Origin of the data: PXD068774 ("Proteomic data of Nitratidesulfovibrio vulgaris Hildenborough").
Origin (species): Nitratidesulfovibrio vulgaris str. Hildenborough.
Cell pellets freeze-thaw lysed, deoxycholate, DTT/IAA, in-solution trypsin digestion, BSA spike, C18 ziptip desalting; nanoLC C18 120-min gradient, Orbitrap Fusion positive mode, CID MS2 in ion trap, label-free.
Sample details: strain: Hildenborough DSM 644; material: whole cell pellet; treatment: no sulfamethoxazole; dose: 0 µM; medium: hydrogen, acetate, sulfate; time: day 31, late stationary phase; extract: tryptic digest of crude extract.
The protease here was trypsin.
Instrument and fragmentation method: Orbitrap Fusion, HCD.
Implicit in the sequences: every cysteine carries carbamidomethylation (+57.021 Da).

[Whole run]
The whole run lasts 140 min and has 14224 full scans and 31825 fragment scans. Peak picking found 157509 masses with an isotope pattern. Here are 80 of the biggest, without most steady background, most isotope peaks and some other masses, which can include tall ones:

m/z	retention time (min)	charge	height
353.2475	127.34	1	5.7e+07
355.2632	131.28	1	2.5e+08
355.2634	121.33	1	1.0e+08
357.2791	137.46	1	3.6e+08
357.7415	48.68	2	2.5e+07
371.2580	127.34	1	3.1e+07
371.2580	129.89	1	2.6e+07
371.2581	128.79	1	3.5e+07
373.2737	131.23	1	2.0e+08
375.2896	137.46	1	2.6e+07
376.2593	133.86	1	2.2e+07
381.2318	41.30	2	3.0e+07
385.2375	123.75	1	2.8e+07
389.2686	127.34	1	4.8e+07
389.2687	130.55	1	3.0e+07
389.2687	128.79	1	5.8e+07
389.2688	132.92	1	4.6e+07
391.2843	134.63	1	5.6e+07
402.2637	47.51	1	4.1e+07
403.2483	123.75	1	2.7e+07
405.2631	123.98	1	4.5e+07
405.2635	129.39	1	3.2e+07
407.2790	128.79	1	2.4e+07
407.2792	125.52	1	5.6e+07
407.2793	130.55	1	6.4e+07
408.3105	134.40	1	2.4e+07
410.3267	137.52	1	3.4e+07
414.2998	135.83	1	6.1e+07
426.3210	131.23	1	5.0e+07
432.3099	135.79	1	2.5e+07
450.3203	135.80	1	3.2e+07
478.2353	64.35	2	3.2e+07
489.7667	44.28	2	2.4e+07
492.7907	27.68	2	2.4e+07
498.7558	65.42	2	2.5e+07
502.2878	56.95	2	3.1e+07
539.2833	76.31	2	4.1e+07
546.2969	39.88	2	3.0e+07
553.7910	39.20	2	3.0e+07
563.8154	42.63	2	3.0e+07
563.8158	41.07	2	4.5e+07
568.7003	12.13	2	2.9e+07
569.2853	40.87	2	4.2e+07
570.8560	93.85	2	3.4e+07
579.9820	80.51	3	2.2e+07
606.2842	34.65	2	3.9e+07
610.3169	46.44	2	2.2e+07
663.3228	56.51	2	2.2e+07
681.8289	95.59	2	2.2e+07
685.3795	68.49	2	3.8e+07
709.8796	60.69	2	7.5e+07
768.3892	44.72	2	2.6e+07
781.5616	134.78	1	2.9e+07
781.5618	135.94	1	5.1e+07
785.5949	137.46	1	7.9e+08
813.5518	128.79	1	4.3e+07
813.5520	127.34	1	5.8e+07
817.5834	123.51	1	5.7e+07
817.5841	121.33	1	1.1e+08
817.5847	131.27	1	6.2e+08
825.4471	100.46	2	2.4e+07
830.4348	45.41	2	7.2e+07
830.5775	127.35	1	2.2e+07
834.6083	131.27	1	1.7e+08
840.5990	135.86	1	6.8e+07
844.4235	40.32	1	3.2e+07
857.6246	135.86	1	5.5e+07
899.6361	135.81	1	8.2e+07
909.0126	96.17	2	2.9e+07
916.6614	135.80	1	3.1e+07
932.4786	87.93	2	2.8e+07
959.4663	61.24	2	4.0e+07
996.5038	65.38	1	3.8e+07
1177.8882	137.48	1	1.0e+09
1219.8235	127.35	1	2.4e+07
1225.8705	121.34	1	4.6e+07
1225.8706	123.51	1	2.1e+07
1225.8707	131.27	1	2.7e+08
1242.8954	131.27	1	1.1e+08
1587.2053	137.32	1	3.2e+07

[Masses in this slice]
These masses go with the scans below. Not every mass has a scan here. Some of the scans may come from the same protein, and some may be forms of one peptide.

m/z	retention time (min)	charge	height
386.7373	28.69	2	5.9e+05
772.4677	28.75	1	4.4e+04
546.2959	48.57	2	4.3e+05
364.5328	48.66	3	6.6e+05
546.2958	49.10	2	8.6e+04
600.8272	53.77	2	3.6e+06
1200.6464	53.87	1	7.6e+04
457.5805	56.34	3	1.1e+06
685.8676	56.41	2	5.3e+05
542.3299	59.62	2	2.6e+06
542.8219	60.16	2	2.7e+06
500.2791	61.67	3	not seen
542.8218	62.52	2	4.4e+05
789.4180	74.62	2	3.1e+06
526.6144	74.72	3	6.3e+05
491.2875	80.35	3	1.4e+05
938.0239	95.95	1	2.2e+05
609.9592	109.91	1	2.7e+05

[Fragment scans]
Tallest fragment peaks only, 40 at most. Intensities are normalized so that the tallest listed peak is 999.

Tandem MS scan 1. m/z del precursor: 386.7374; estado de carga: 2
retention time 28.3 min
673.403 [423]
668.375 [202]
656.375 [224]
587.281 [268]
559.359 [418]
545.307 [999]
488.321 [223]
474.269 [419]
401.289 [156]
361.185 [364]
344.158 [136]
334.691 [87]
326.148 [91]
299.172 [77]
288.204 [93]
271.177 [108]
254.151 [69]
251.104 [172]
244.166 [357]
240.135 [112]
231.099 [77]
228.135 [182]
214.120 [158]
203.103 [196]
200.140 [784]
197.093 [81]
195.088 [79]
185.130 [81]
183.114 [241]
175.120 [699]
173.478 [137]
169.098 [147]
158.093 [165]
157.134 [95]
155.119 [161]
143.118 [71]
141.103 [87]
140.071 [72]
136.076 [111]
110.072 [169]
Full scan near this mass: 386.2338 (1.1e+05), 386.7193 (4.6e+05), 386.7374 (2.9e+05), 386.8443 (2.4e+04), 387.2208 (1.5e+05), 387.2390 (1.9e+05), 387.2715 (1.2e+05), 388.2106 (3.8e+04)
Assigned peaks:
  175.120 y1+
  288.204 y2+
  401.289 y3+
  488.321 y4+
  559.359 y5+
  673.403 y6+
  214.120 b2+
  158.093 y1-NH3+
  271.177 y2-NH3+
  656.375 y6-NH3+
  197.093 b2-NH3+
Plausible peptides:
* VNASLIR (confidence 98%)
Protein: Phosphoenolpyruvate synthase (DVU_1833, Q72B07)

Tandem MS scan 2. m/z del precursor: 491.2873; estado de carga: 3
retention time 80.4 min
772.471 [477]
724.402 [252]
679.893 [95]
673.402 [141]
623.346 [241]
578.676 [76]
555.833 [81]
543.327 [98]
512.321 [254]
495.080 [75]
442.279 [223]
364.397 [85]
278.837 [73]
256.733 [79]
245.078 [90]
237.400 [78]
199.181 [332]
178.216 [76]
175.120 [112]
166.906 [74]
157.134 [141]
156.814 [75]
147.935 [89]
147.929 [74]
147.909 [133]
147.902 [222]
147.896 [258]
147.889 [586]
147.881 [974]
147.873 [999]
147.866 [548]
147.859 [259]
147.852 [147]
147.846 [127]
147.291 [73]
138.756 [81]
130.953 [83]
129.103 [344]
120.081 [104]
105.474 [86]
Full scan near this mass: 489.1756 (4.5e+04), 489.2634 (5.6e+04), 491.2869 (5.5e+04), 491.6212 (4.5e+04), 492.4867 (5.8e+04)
Assigned peaks:
  175.120 y1+
  673.402 y6+
  772.471 y7+
  623.346 y11++
  679.893 y12++
  199.181 a2+
Plausible peptides:
* LLDETKVNASLIR (confidence 90%)
Protein: Phosphoenolpyruvate synthase (DVU_1833, Q72B07)

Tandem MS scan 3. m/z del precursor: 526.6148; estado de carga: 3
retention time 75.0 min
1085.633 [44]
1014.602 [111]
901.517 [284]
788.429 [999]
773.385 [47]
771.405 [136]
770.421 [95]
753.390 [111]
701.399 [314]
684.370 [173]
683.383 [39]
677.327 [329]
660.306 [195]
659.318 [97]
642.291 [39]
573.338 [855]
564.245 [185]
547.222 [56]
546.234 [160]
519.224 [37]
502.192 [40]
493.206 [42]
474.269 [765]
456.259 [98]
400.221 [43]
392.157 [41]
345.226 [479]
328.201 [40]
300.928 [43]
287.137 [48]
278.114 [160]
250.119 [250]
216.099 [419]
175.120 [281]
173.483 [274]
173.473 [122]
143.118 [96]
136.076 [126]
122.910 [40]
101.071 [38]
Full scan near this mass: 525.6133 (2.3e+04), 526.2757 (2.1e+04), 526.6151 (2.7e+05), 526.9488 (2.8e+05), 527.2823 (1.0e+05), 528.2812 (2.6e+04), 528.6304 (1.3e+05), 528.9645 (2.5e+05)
Assigned peaks:
  175.120 y1+
  345.226 y3+
  474.269 y4+
  573.338 y5+
  701.399 y6+
  788.429 y7+
  901.517 y8+
  1014.602 y9+
  1085.633 y10+
  278.114 b2+
  392.157 b3+
  493.206 b4+
  564.245 b5+
  677.327 b6+
  328.201 y3-NH3+
  456.259 y4-H2O+
  683.383 y6-H2O+
  684.370 y6-NH3+
  770.421 y7-H2O+
  771.405 y7-NH3+
  546.234 b5-H2O+
  547.222 b5-NH3+
  659.318 b6-H2O+
  660.306 b6-NH3+
  773.385 b7-NH3+
  250.119 a2+
  216.099 internal-NT
  287.137 internal-NTA
  400.221 internal-NTAL
  101.071 Imm-Q
  136.076 Imm-Y
Plausible peptides:
* NYNTALISQVEGIR (confidence 99%)
Protein: Phosphoenolpyruvate synthase (DVU_1833, Q72B07)

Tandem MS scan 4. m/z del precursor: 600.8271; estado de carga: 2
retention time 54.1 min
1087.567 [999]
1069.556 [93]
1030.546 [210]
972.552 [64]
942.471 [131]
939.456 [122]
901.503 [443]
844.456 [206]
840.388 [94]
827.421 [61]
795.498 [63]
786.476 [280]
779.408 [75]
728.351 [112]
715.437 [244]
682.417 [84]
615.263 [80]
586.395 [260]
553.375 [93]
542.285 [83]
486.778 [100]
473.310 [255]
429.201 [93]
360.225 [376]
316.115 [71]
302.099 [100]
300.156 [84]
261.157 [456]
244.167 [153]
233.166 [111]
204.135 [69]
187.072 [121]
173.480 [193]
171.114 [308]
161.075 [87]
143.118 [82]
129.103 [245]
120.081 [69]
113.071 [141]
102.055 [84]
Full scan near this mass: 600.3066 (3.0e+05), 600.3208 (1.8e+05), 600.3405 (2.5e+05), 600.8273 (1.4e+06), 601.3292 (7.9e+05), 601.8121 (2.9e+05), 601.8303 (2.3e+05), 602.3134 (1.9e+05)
Assigned peaks:
  204.135 y2+
  261.157 y3+
  360.225 y4+
  473.310 y5+
  586.395 y6+
  715.437 y7+
  786.476 y8+
  901.503 y9+
  1030.546 y10+
  1087.567 y11+
  171.114 b2+
  300.156 b3+
  615.263 b6+
  728.351 b7+
  129.103 y1-H2O+
  1069.556 y11-H2O+
  143.118 a2+
  187.072 internal-GE
  302.099 internal-GED
  316.115 internal-EDA
  429.201 internal-DAEL
  102.055 Imm-E
Plausible peptides:
* IGEDAELLVGGK (confidence 99%)
Protein: Phosphoenolpyruvate synthase (DVU_1833, Q72B07)

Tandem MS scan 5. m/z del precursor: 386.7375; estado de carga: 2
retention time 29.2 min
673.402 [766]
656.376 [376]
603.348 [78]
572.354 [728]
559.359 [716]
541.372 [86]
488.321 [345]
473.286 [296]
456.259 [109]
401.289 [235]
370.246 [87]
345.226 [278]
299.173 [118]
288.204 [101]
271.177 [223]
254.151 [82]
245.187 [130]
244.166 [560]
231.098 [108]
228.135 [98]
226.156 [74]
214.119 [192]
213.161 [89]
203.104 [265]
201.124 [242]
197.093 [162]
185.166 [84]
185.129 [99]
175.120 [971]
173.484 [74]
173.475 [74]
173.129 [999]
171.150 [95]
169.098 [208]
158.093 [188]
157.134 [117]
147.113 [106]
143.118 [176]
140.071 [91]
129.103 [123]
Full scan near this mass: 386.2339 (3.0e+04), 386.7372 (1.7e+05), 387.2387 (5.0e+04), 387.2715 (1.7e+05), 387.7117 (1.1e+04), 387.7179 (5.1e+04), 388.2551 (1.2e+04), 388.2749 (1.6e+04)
Same precursor as scan 1. The peaks in common include that scan's b2+, y1+, y2+, y3+, y4+, y5+ and y6+.
Assigned peaks:
  175.120 y1+
  288.204 y2+
  401.289 y3+
  488.321 y4+
  559.359 y5+
  673.402 y6+
  214.119 b2+
  158.093 y1-NH3+
  271.177 y2-NH3+
  656.376 y6-NH3+
  197.093 b2-NH3+
  173.129 internal-SL-CO
  201.124 internal-SL
Plausible peptides:
* VNASLIR (confidence 98%)
Protein: Phosphoenolpyruvate synthase (DVU_1833, Q72B07)

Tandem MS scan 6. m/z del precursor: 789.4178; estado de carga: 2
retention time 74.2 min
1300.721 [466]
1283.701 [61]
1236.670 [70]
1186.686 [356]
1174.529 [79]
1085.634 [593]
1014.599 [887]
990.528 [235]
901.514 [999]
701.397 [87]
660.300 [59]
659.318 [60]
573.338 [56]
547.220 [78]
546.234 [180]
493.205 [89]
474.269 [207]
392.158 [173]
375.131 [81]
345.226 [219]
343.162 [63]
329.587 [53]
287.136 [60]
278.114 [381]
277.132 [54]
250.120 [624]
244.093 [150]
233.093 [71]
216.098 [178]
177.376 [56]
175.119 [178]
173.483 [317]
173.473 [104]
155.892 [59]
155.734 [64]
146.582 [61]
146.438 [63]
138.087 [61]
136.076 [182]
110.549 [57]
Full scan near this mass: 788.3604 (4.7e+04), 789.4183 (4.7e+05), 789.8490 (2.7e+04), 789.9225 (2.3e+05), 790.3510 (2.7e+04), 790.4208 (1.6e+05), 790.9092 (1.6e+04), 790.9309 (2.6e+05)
The same neutral mass as scan 3, in a different charge state. The peaks in common include that scan's y1+, y3+, y4+, y5+, y6+, y8+, y9+ and y10+.
Assigned peaks:
  175.119 y1+
  345.226 y3+
  474.269 y4+
  573.338 y5+
  701.397 y6+
  901.514 y8+
  1014.599 y9+
  1085.634 y10+
  1186.686 y11+
  1300.721 y12+
  278.114 b2+
  392.158 b3+
  493.205 b4+
  1283.701 y12-NH3+
  375.131 b3-NH3+
  546.234 b5-H2O+
  547.220 b5-NH3+
  659.318 b6-H2O+
  660.300 b6-NH3+
  250.120 a2+
  216.098 internal-NT
  287.136 internal-NTA
  136.076 Imm-Y
Plausible peptides:
* NYNTALISQVEGIR (confidence 99%)
Protein: Phosphoenolpyruvate synthase (DVU_1833, Q72B07)

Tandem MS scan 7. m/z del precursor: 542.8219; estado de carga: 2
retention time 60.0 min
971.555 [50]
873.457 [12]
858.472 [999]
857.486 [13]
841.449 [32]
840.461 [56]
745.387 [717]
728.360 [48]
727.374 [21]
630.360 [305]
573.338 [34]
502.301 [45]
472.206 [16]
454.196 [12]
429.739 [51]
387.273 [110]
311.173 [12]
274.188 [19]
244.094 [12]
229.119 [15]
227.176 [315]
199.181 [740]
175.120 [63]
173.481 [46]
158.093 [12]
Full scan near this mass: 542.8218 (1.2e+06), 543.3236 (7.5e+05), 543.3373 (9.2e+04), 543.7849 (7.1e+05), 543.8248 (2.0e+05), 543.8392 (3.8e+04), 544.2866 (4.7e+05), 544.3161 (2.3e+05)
Assigned peaks:
  175.120 y1+
  274.188 y2+
  387.273 y3+
  502.301 y4+
  573.338 y5+
  630.360 y6+
  745.387 y7+
  858.472 y8+
  429.739 y8++
  971.555 y9+
  227.176 b2+
  158.093 y1-NH3+
  727.374 y7-H2O+
  728.360 y7-NH3+
  840.461 y8-H2O+
  841.449 y8-NH3+
  199.181 a2+
  229.119 internal-LN[Deamidated]
  244.094 internal-N[Deamidated]GA
Plausible peptides:
* LILN[Deamidated]GADIVR (confidence 99%)
Protein: Phosphoenolpyruvate synthase (DVU_1833, Q72B07)

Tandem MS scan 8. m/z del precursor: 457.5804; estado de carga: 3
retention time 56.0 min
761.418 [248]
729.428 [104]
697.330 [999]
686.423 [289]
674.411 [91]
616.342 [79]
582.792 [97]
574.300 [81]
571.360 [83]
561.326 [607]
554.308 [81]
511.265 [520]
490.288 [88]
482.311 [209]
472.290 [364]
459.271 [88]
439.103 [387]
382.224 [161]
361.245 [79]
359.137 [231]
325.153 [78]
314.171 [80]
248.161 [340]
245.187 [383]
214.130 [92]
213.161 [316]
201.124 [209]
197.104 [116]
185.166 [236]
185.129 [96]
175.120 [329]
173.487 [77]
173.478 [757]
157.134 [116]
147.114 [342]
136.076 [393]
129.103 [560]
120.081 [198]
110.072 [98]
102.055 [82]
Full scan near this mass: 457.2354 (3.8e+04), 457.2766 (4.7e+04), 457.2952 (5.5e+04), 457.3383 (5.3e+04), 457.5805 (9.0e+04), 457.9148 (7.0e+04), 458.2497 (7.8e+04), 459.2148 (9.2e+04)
Assigned peaks:
  147.114 y1+
  248.161 y2+
  361.245 y3+
  490.288 y4+
  561.326 y5+
  674.411 y6+
  214.130 b2+
  382.224 b4+
  511.265 b5+
  697.330 b7+
  129.103 y1-H2O+
  197.104 b2-NH3+
  314.171 internal-IAE
  102.055 Imm-E
Plausible peptides:
* GRPAEADIAELTK (confidence 99%)
Protein: Phosphoenolpyruvate synthase (DVU_1833, Q72B07)

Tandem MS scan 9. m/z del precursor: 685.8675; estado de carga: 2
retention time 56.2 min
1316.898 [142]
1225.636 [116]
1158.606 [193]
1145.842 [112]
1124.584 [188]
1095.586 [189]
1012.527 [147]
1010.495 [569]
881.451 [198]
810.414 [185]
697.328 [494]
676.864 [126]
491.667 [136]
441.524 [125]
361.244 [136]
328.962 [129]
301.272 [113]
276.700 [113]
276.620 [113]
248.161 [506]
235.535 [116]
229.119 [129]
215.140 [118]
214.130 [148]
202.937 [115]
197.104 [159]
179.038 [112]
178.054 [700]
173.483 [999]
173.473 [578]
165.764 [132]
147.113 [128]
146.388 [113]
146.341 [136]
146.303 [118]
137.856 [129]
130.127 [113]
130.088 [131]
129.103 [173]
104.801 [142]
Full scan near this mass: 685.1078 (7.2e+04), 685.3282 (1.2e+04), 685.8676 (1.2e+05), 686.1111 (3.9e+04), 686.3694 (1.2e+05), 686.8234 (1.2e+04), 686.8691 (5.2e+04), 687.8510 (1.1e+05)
Same neutral mass as scan 8, at another charge and at about the same time. Recurring here: scan 8's b2+, b7+, y1+, y2+ and y3+.
Assigned peaks:
  147.113 y1+
  248.161 y2+
  361.244 y3+
  214.130 b2+
  697.328 b7+
  810.414 b8+
  881.451 b9+
  1010.495 b10+
  129.103 y1-H2O+
  130.088 y1-NH3+
  197.104 b2-NH3+
  676.864 parent-H2O++
Plausible peptides:
* GRPAEADIAELTK (confidence 99%)
Protein: Phosphoenolpyruvate synthase (DVU_1833, Q72B07)

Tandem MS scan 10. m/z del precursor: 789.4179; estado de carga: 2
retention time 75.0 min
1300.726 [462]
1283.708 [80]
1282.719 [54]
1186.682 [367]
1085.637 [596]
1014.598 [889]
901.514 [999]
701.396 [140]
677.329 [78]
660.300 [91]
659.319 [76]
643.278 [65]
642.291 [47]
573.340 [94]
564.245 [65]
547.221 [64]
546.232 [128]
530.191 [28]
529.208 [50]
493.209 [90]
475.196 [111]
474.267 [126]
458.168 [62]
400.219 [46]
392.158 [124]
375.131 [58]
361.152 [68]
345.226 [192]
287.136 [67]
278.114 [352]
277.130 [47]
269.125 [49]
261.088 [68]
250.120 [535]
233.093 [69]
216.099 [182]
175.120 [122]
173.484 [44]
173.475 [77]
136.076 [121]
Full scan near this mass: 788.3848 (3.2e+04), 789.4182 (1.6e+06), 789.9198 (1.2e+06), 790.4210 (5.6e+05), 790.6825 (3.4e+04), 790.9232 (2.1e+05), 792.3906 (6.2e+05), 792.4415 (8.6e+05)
The same precursor as scan 6. The peaks in common include that scan's y4+, y5+, y6+, y8+, y9+, y10+, y11+ and y12+.
Assigned peaks:
  175.120 y1+
  345.226 y3+
  474.267 y4+
  573.340 y5+
  701.396 y6+
  901.514 y8+
  1014.598 y9+
  1085.637 y10+
  1186.682 y11+
  1300.726 y12+
  278.114 b2+
  392.158 b3+
  493.209 b4+
  564.245 b5+
  677.329 b6+
  1282.719 y12-H2O+
  1283.708 y12-NH3+
  261.088 b2-NH3+
  375.131 b3-NH3+
  475.196 b4-H2O+
  546.232 b5-H2O+
  547.221 b5-NH3+
  659.319 b6-H2O+
  660.300 b6-NH3+
  250.120 a2+
  216.099 internal-NT
  269.125 internal-NTA-H2O
  287.136 internal-NTA
  400.219 internal-NTAL
  136.076 Imm-Y
Plausible peptides:
* NYNTALISQVEGIR (confidence 99%)
Protein: Phosphoenolpyruvate synthase (DVU_1833, Q72B07)

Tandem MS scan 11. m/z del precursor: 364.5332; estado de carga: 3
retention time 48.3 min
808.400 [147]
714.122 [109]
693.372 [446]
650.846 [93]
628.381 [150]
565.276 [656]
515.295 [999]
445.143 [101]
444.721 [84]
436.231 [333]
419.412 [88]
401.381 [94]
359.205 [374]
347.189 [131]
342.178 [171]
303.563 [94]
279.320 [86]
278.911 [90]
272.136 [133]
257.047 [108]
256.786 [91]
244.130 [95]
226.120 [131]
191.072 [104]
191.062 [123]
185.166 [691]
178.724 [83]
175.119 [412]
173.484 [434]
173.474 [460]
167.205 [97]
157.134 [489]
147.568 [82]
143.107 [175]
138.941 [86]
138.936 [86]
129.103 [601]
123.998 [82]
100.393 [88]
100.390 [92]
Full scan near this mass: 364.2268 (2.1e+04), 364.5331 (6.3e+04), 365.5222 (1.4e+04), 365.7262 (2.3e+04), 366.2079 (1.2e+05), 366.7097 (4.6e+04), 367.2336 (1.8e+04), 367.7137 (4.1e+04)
Assigned peaks:
  175.119 y1+
  436.231 y3+
  565.276 y4+
  693.372 y5+
  347.189 y5++
  808.400 y6+
  272.136 y2-NH3+
  157.134 a2+
Plausible peptides:
* AIVDKEFNR (confidence 99%)
Protein: Phosphoenolpyruvate synthase (DVU_1833, Q72B07)

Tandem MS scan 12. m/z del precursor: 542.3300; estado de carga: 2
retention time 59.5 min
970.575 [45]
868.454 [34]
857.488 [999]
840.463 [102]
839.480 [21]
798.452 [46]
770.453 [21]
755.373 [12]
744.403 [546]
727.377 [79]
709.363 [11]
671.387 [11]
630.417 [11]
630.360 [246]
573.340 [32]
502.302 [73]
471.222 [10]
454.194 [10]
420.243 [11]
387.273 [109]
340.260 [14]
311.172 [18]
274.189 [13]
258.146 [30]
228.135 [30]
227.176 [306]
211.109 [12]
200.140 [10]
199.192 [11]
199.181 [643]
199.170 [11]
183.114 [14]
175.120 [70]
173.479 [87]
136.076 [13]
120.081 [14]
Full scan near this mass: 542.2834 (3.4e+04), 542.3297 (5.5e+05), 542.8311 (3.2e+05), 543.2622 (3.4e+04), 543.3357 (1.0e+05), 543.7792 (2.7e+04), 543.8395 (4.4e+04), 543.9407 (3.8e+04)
Relative to scan 7, this peptide measures about 0.98 Da lighter. Shared peaks include scan 7's b2+, y1+, y2+, y3+, y4+, y5+ and y6+. Shifted by that mass: scan 7's y7+ to 744.403, y8+ to 857.488, y9+ to 970.575.
Assigned peaks:
  175.120 y1+
  274.189 y2+
  387.273 y3+
  502.302 y4+
  573.340 y5+
  630.360 y6+
  744.403 y7+
  857.488 y8+
  970.575 y9+
  227.176 b2+
  340.260 b3+
  727.377 y7-NH3+
  839.480 y8-H2O+
  840.463 y8-NH3+
  420.243 y8-H2O++
  199.181 a2+
  200.140 internal-LN-CO
  228.135 internal-LN
Plausible peptides:
* LILNGADIVR (confidence 99%)
Protein: Phosphoenolpyruvate synthase (DVU_1833, Q72B07)

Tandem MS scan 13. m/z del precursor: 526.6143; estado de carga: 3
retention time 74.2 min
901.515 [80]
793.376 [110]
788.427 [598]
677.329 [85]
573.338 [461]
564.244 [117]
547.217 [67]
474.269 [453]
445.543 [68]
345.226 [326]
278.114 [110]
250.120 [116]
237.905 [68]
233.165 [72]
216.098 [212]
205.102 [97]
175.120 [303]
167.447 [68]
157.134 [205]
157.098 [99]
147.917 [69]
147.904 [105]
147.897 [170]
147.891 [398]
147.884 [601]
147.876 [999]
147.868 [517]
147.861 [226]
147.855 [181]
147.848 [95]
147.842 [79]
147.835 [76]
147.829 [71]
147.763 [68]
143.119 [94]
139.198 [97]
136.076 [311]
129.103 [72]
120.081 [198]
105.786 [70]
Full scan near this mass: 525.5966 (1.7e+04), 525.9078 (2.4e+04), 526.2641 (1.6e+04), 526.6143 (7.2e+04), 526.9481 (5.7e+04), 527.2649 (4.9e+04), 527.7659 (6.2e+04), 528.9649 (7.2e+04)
The same neutral mass as scan 6, at another charge and at about the same time. The peaks in common include scan 6's b2+, y1+, y3+, y4+, y5+ and y8+.
Assigned peaks:
  175.120 y1+
  345.226 y3+
  474.269 y4+
  573.338 y5+
  788.427 y7+
  901.515 y8+
  278.114 b2+
  564.244 b5+
  677.329 b6+
  547.217 b5-NH3+
  250.120 a2+
  136.076 Imm-Y
Plausible peptides:
* NYNTALISQVEGIR (confidence 99%)
Protein: Phosphoenolpyruvate synthase (DVU_1833, Q72B07)

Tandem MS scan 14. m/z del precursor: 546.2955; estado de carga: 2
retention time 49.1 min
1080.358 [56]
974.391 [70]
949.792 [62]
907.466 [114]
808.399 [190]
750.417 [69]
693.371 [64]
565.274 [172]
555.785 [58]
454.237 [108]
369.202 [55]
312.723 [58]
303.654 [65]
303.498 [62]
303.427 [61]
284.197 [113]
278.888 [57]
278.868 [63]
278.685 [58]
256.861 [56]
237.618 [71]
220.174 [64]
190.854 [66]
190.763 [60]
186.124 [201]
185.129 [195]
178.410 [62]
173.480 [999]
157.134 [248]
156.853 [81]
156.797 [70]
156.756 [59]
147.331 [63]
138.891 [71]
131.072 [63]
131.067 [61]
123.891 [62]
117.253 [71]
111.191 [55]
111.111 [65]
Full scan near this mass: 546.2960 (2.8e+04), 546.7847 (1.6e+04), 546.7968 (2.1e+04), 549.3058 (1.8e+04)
The same neutral mass as scan 11, at another charge. Recurring here: scan 11's y4+, y5+ and y6+.
Assigned peaks:
  565.274 y4+
  693.371 y5+
  808.399 y6+
  907.466 y7+
  454.237 y7++
  185.129 b2+
  284.197 b3+
  157.134 a2+
Plausible peptides:
* AIVDKEFNR (confidence 99%)
Protein: Phosphoenolpyruvate synthase (DVU_1833, Q72B07)

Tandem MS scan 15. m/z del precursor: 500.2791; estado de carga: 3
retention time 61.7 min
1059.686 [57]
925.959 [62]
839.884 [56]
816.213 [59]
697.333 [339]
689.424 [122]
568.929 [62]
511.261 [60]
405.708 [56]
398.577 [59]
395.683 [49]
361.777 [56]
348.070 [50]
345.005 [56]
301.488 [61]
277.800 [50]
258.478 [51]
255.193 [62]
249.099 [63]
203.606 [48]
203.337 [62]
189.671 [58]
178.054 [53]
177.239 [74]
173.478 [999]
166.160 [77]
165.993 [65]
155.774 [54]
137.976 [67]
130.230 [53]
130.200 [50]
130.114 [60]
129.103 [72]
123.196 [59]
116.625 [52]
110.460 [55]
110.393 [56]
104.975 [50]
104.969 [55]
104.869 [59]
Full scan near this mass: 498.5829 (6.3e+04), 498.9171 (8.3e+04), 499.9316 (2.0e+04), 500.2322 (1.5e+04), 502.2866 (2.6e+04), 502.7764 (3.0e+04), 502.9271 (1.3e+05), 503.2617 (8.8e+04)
Relative to scan 8, this peptide measures about 128.10 Da heavier. The peaks in common include that scan's b5+ and b7+. Shifted by that mass: that scan's y5+ to 689.424 (y6+ here).
Assigned peaks:
  689.424 y6+
  511.261 b5+
  697.333 b7+
  405.708 b8++
  129.103 y1-H2O+
Plausible peptides:
* GRPAEADIAELTKK (confidence 60%)
* anything else (confidence 40%)
Protein: Phosphoenolpyruvate synthase (DVU_1833, Q72B07), if the peptide is right

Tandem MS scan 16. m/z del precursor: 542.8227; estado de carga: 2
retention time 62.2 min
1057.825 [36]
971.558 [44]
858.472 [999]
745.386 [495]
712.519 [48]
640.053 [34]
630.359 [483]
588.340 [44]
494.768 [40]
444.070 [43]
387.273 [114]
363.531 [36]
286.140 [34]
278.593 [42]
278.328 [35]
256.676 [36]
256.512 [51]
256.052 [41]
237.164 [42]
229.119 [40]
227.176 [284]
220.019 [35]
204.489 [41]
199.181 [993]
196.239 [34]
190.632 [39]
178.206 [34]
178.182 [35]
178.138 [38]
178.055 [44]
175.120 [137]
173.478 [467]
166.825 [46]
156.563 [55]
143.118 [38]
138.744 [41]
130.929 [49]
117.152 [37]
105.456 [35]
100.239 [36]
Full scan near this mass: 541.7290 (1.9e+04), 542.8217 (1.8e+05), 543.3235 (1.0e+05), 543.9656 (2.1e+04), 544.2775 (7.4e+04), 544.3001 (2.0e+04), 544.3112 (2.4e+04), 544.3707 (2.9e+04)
The same precursor as scan 7, but 2 min later. Recurring here: scan 7's b2+, y1+, y3+, y6+, y7+, y8+ and y9+.
Assigned peaks:
  175.120 y1+
  387.273 y3+
  630.359 y6+
  745.386 y7+
  858.472 y8+
  971.558 y9+
  227.176 b2+
  199.181 a2+
  229.119 internal-LN[Deamidated]
  286.140 internal-LN[Deamidated]G
Plausible peptides:
* LILN[Deamidated]GADIVR (confidence 99%)
Protein: Phosphoenolpyruvate synthase (DVU_1833, Q72B07)

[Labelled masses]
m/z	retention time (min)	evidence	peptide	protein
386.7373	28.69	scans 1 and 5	VNASLIR	Phosphoenolpyruvate synthase (Q72B07)
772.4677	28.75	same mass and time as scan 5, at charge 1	VNASLIR	Phosphoenolpyruvate synthase (Q72B07)
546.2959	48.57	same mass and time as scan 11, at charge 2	AIVDKEFNR	Phosphoenolpyruvate synthase (Q72B07)
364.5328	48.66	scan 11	AIVDKEFNR	Phosphoenolpyruvate synthase (Q72B07)
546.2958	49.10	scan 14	AIVDKEFNR	Phosphoenolpyruvate synthase (Q72B07)
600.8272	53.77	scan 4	IGEDAELLVGGK	Phosphoenolpyruvate synthase (Q72B07)
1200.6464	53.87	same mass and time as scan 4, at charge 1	IGEDAELLVGGK	Phosphoenolpyruvate synthase (Q72B07)
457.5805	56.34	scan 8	GRPAEADIAELTK	Phosphoenolpyruvate synthase (Q72B07)
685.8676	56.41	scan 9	GRPAEADIAELTK	Phosphoenolpyruvate synthase (Q72B07)
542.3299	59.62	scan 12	LILNGADIVR	Phosphoenolpyruvate synthase (Q72B07)
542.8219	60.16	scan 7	LILN[Deamidated]GADIVR	Phosphoenolpyruvate synthase (Q72B07)
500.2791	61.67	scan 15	GRPAEADIAELTKK (uncertain)	Phosphoenolpyruvate synthase (Q72B07), if the peptide is right
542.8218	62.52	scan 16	LILN[Deamidated]GADIVR	Phosphoenolpyruvate synthase (Q72B07)
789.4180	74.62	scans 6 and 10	NYNTALISQVEGIR	Phosphoenolpyruvate synthase (Q72B07)
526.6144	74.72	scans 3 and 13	NYNTALISQVEGIR	Phosphoenolpyruvate synthase (Q72B07)
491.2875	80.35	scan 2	LLDETKVNASLIR	Phosphoenolpyruvate synthase (Q72B07)
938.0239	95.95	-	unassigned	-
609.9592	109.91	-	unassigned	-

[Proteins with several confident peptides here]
- Scans 1, 2, 3, 4, 5, 6, 7, 8, 9, 10, 11, 12, 13, 14 and 16: 7 peptides of Phosphoenolpyruvate synthase (DVU_1833, Q72B07). These scans cover residues 13-25, 27-62 and 77-98 of its 1191 residues. Scan 15 may belong here too.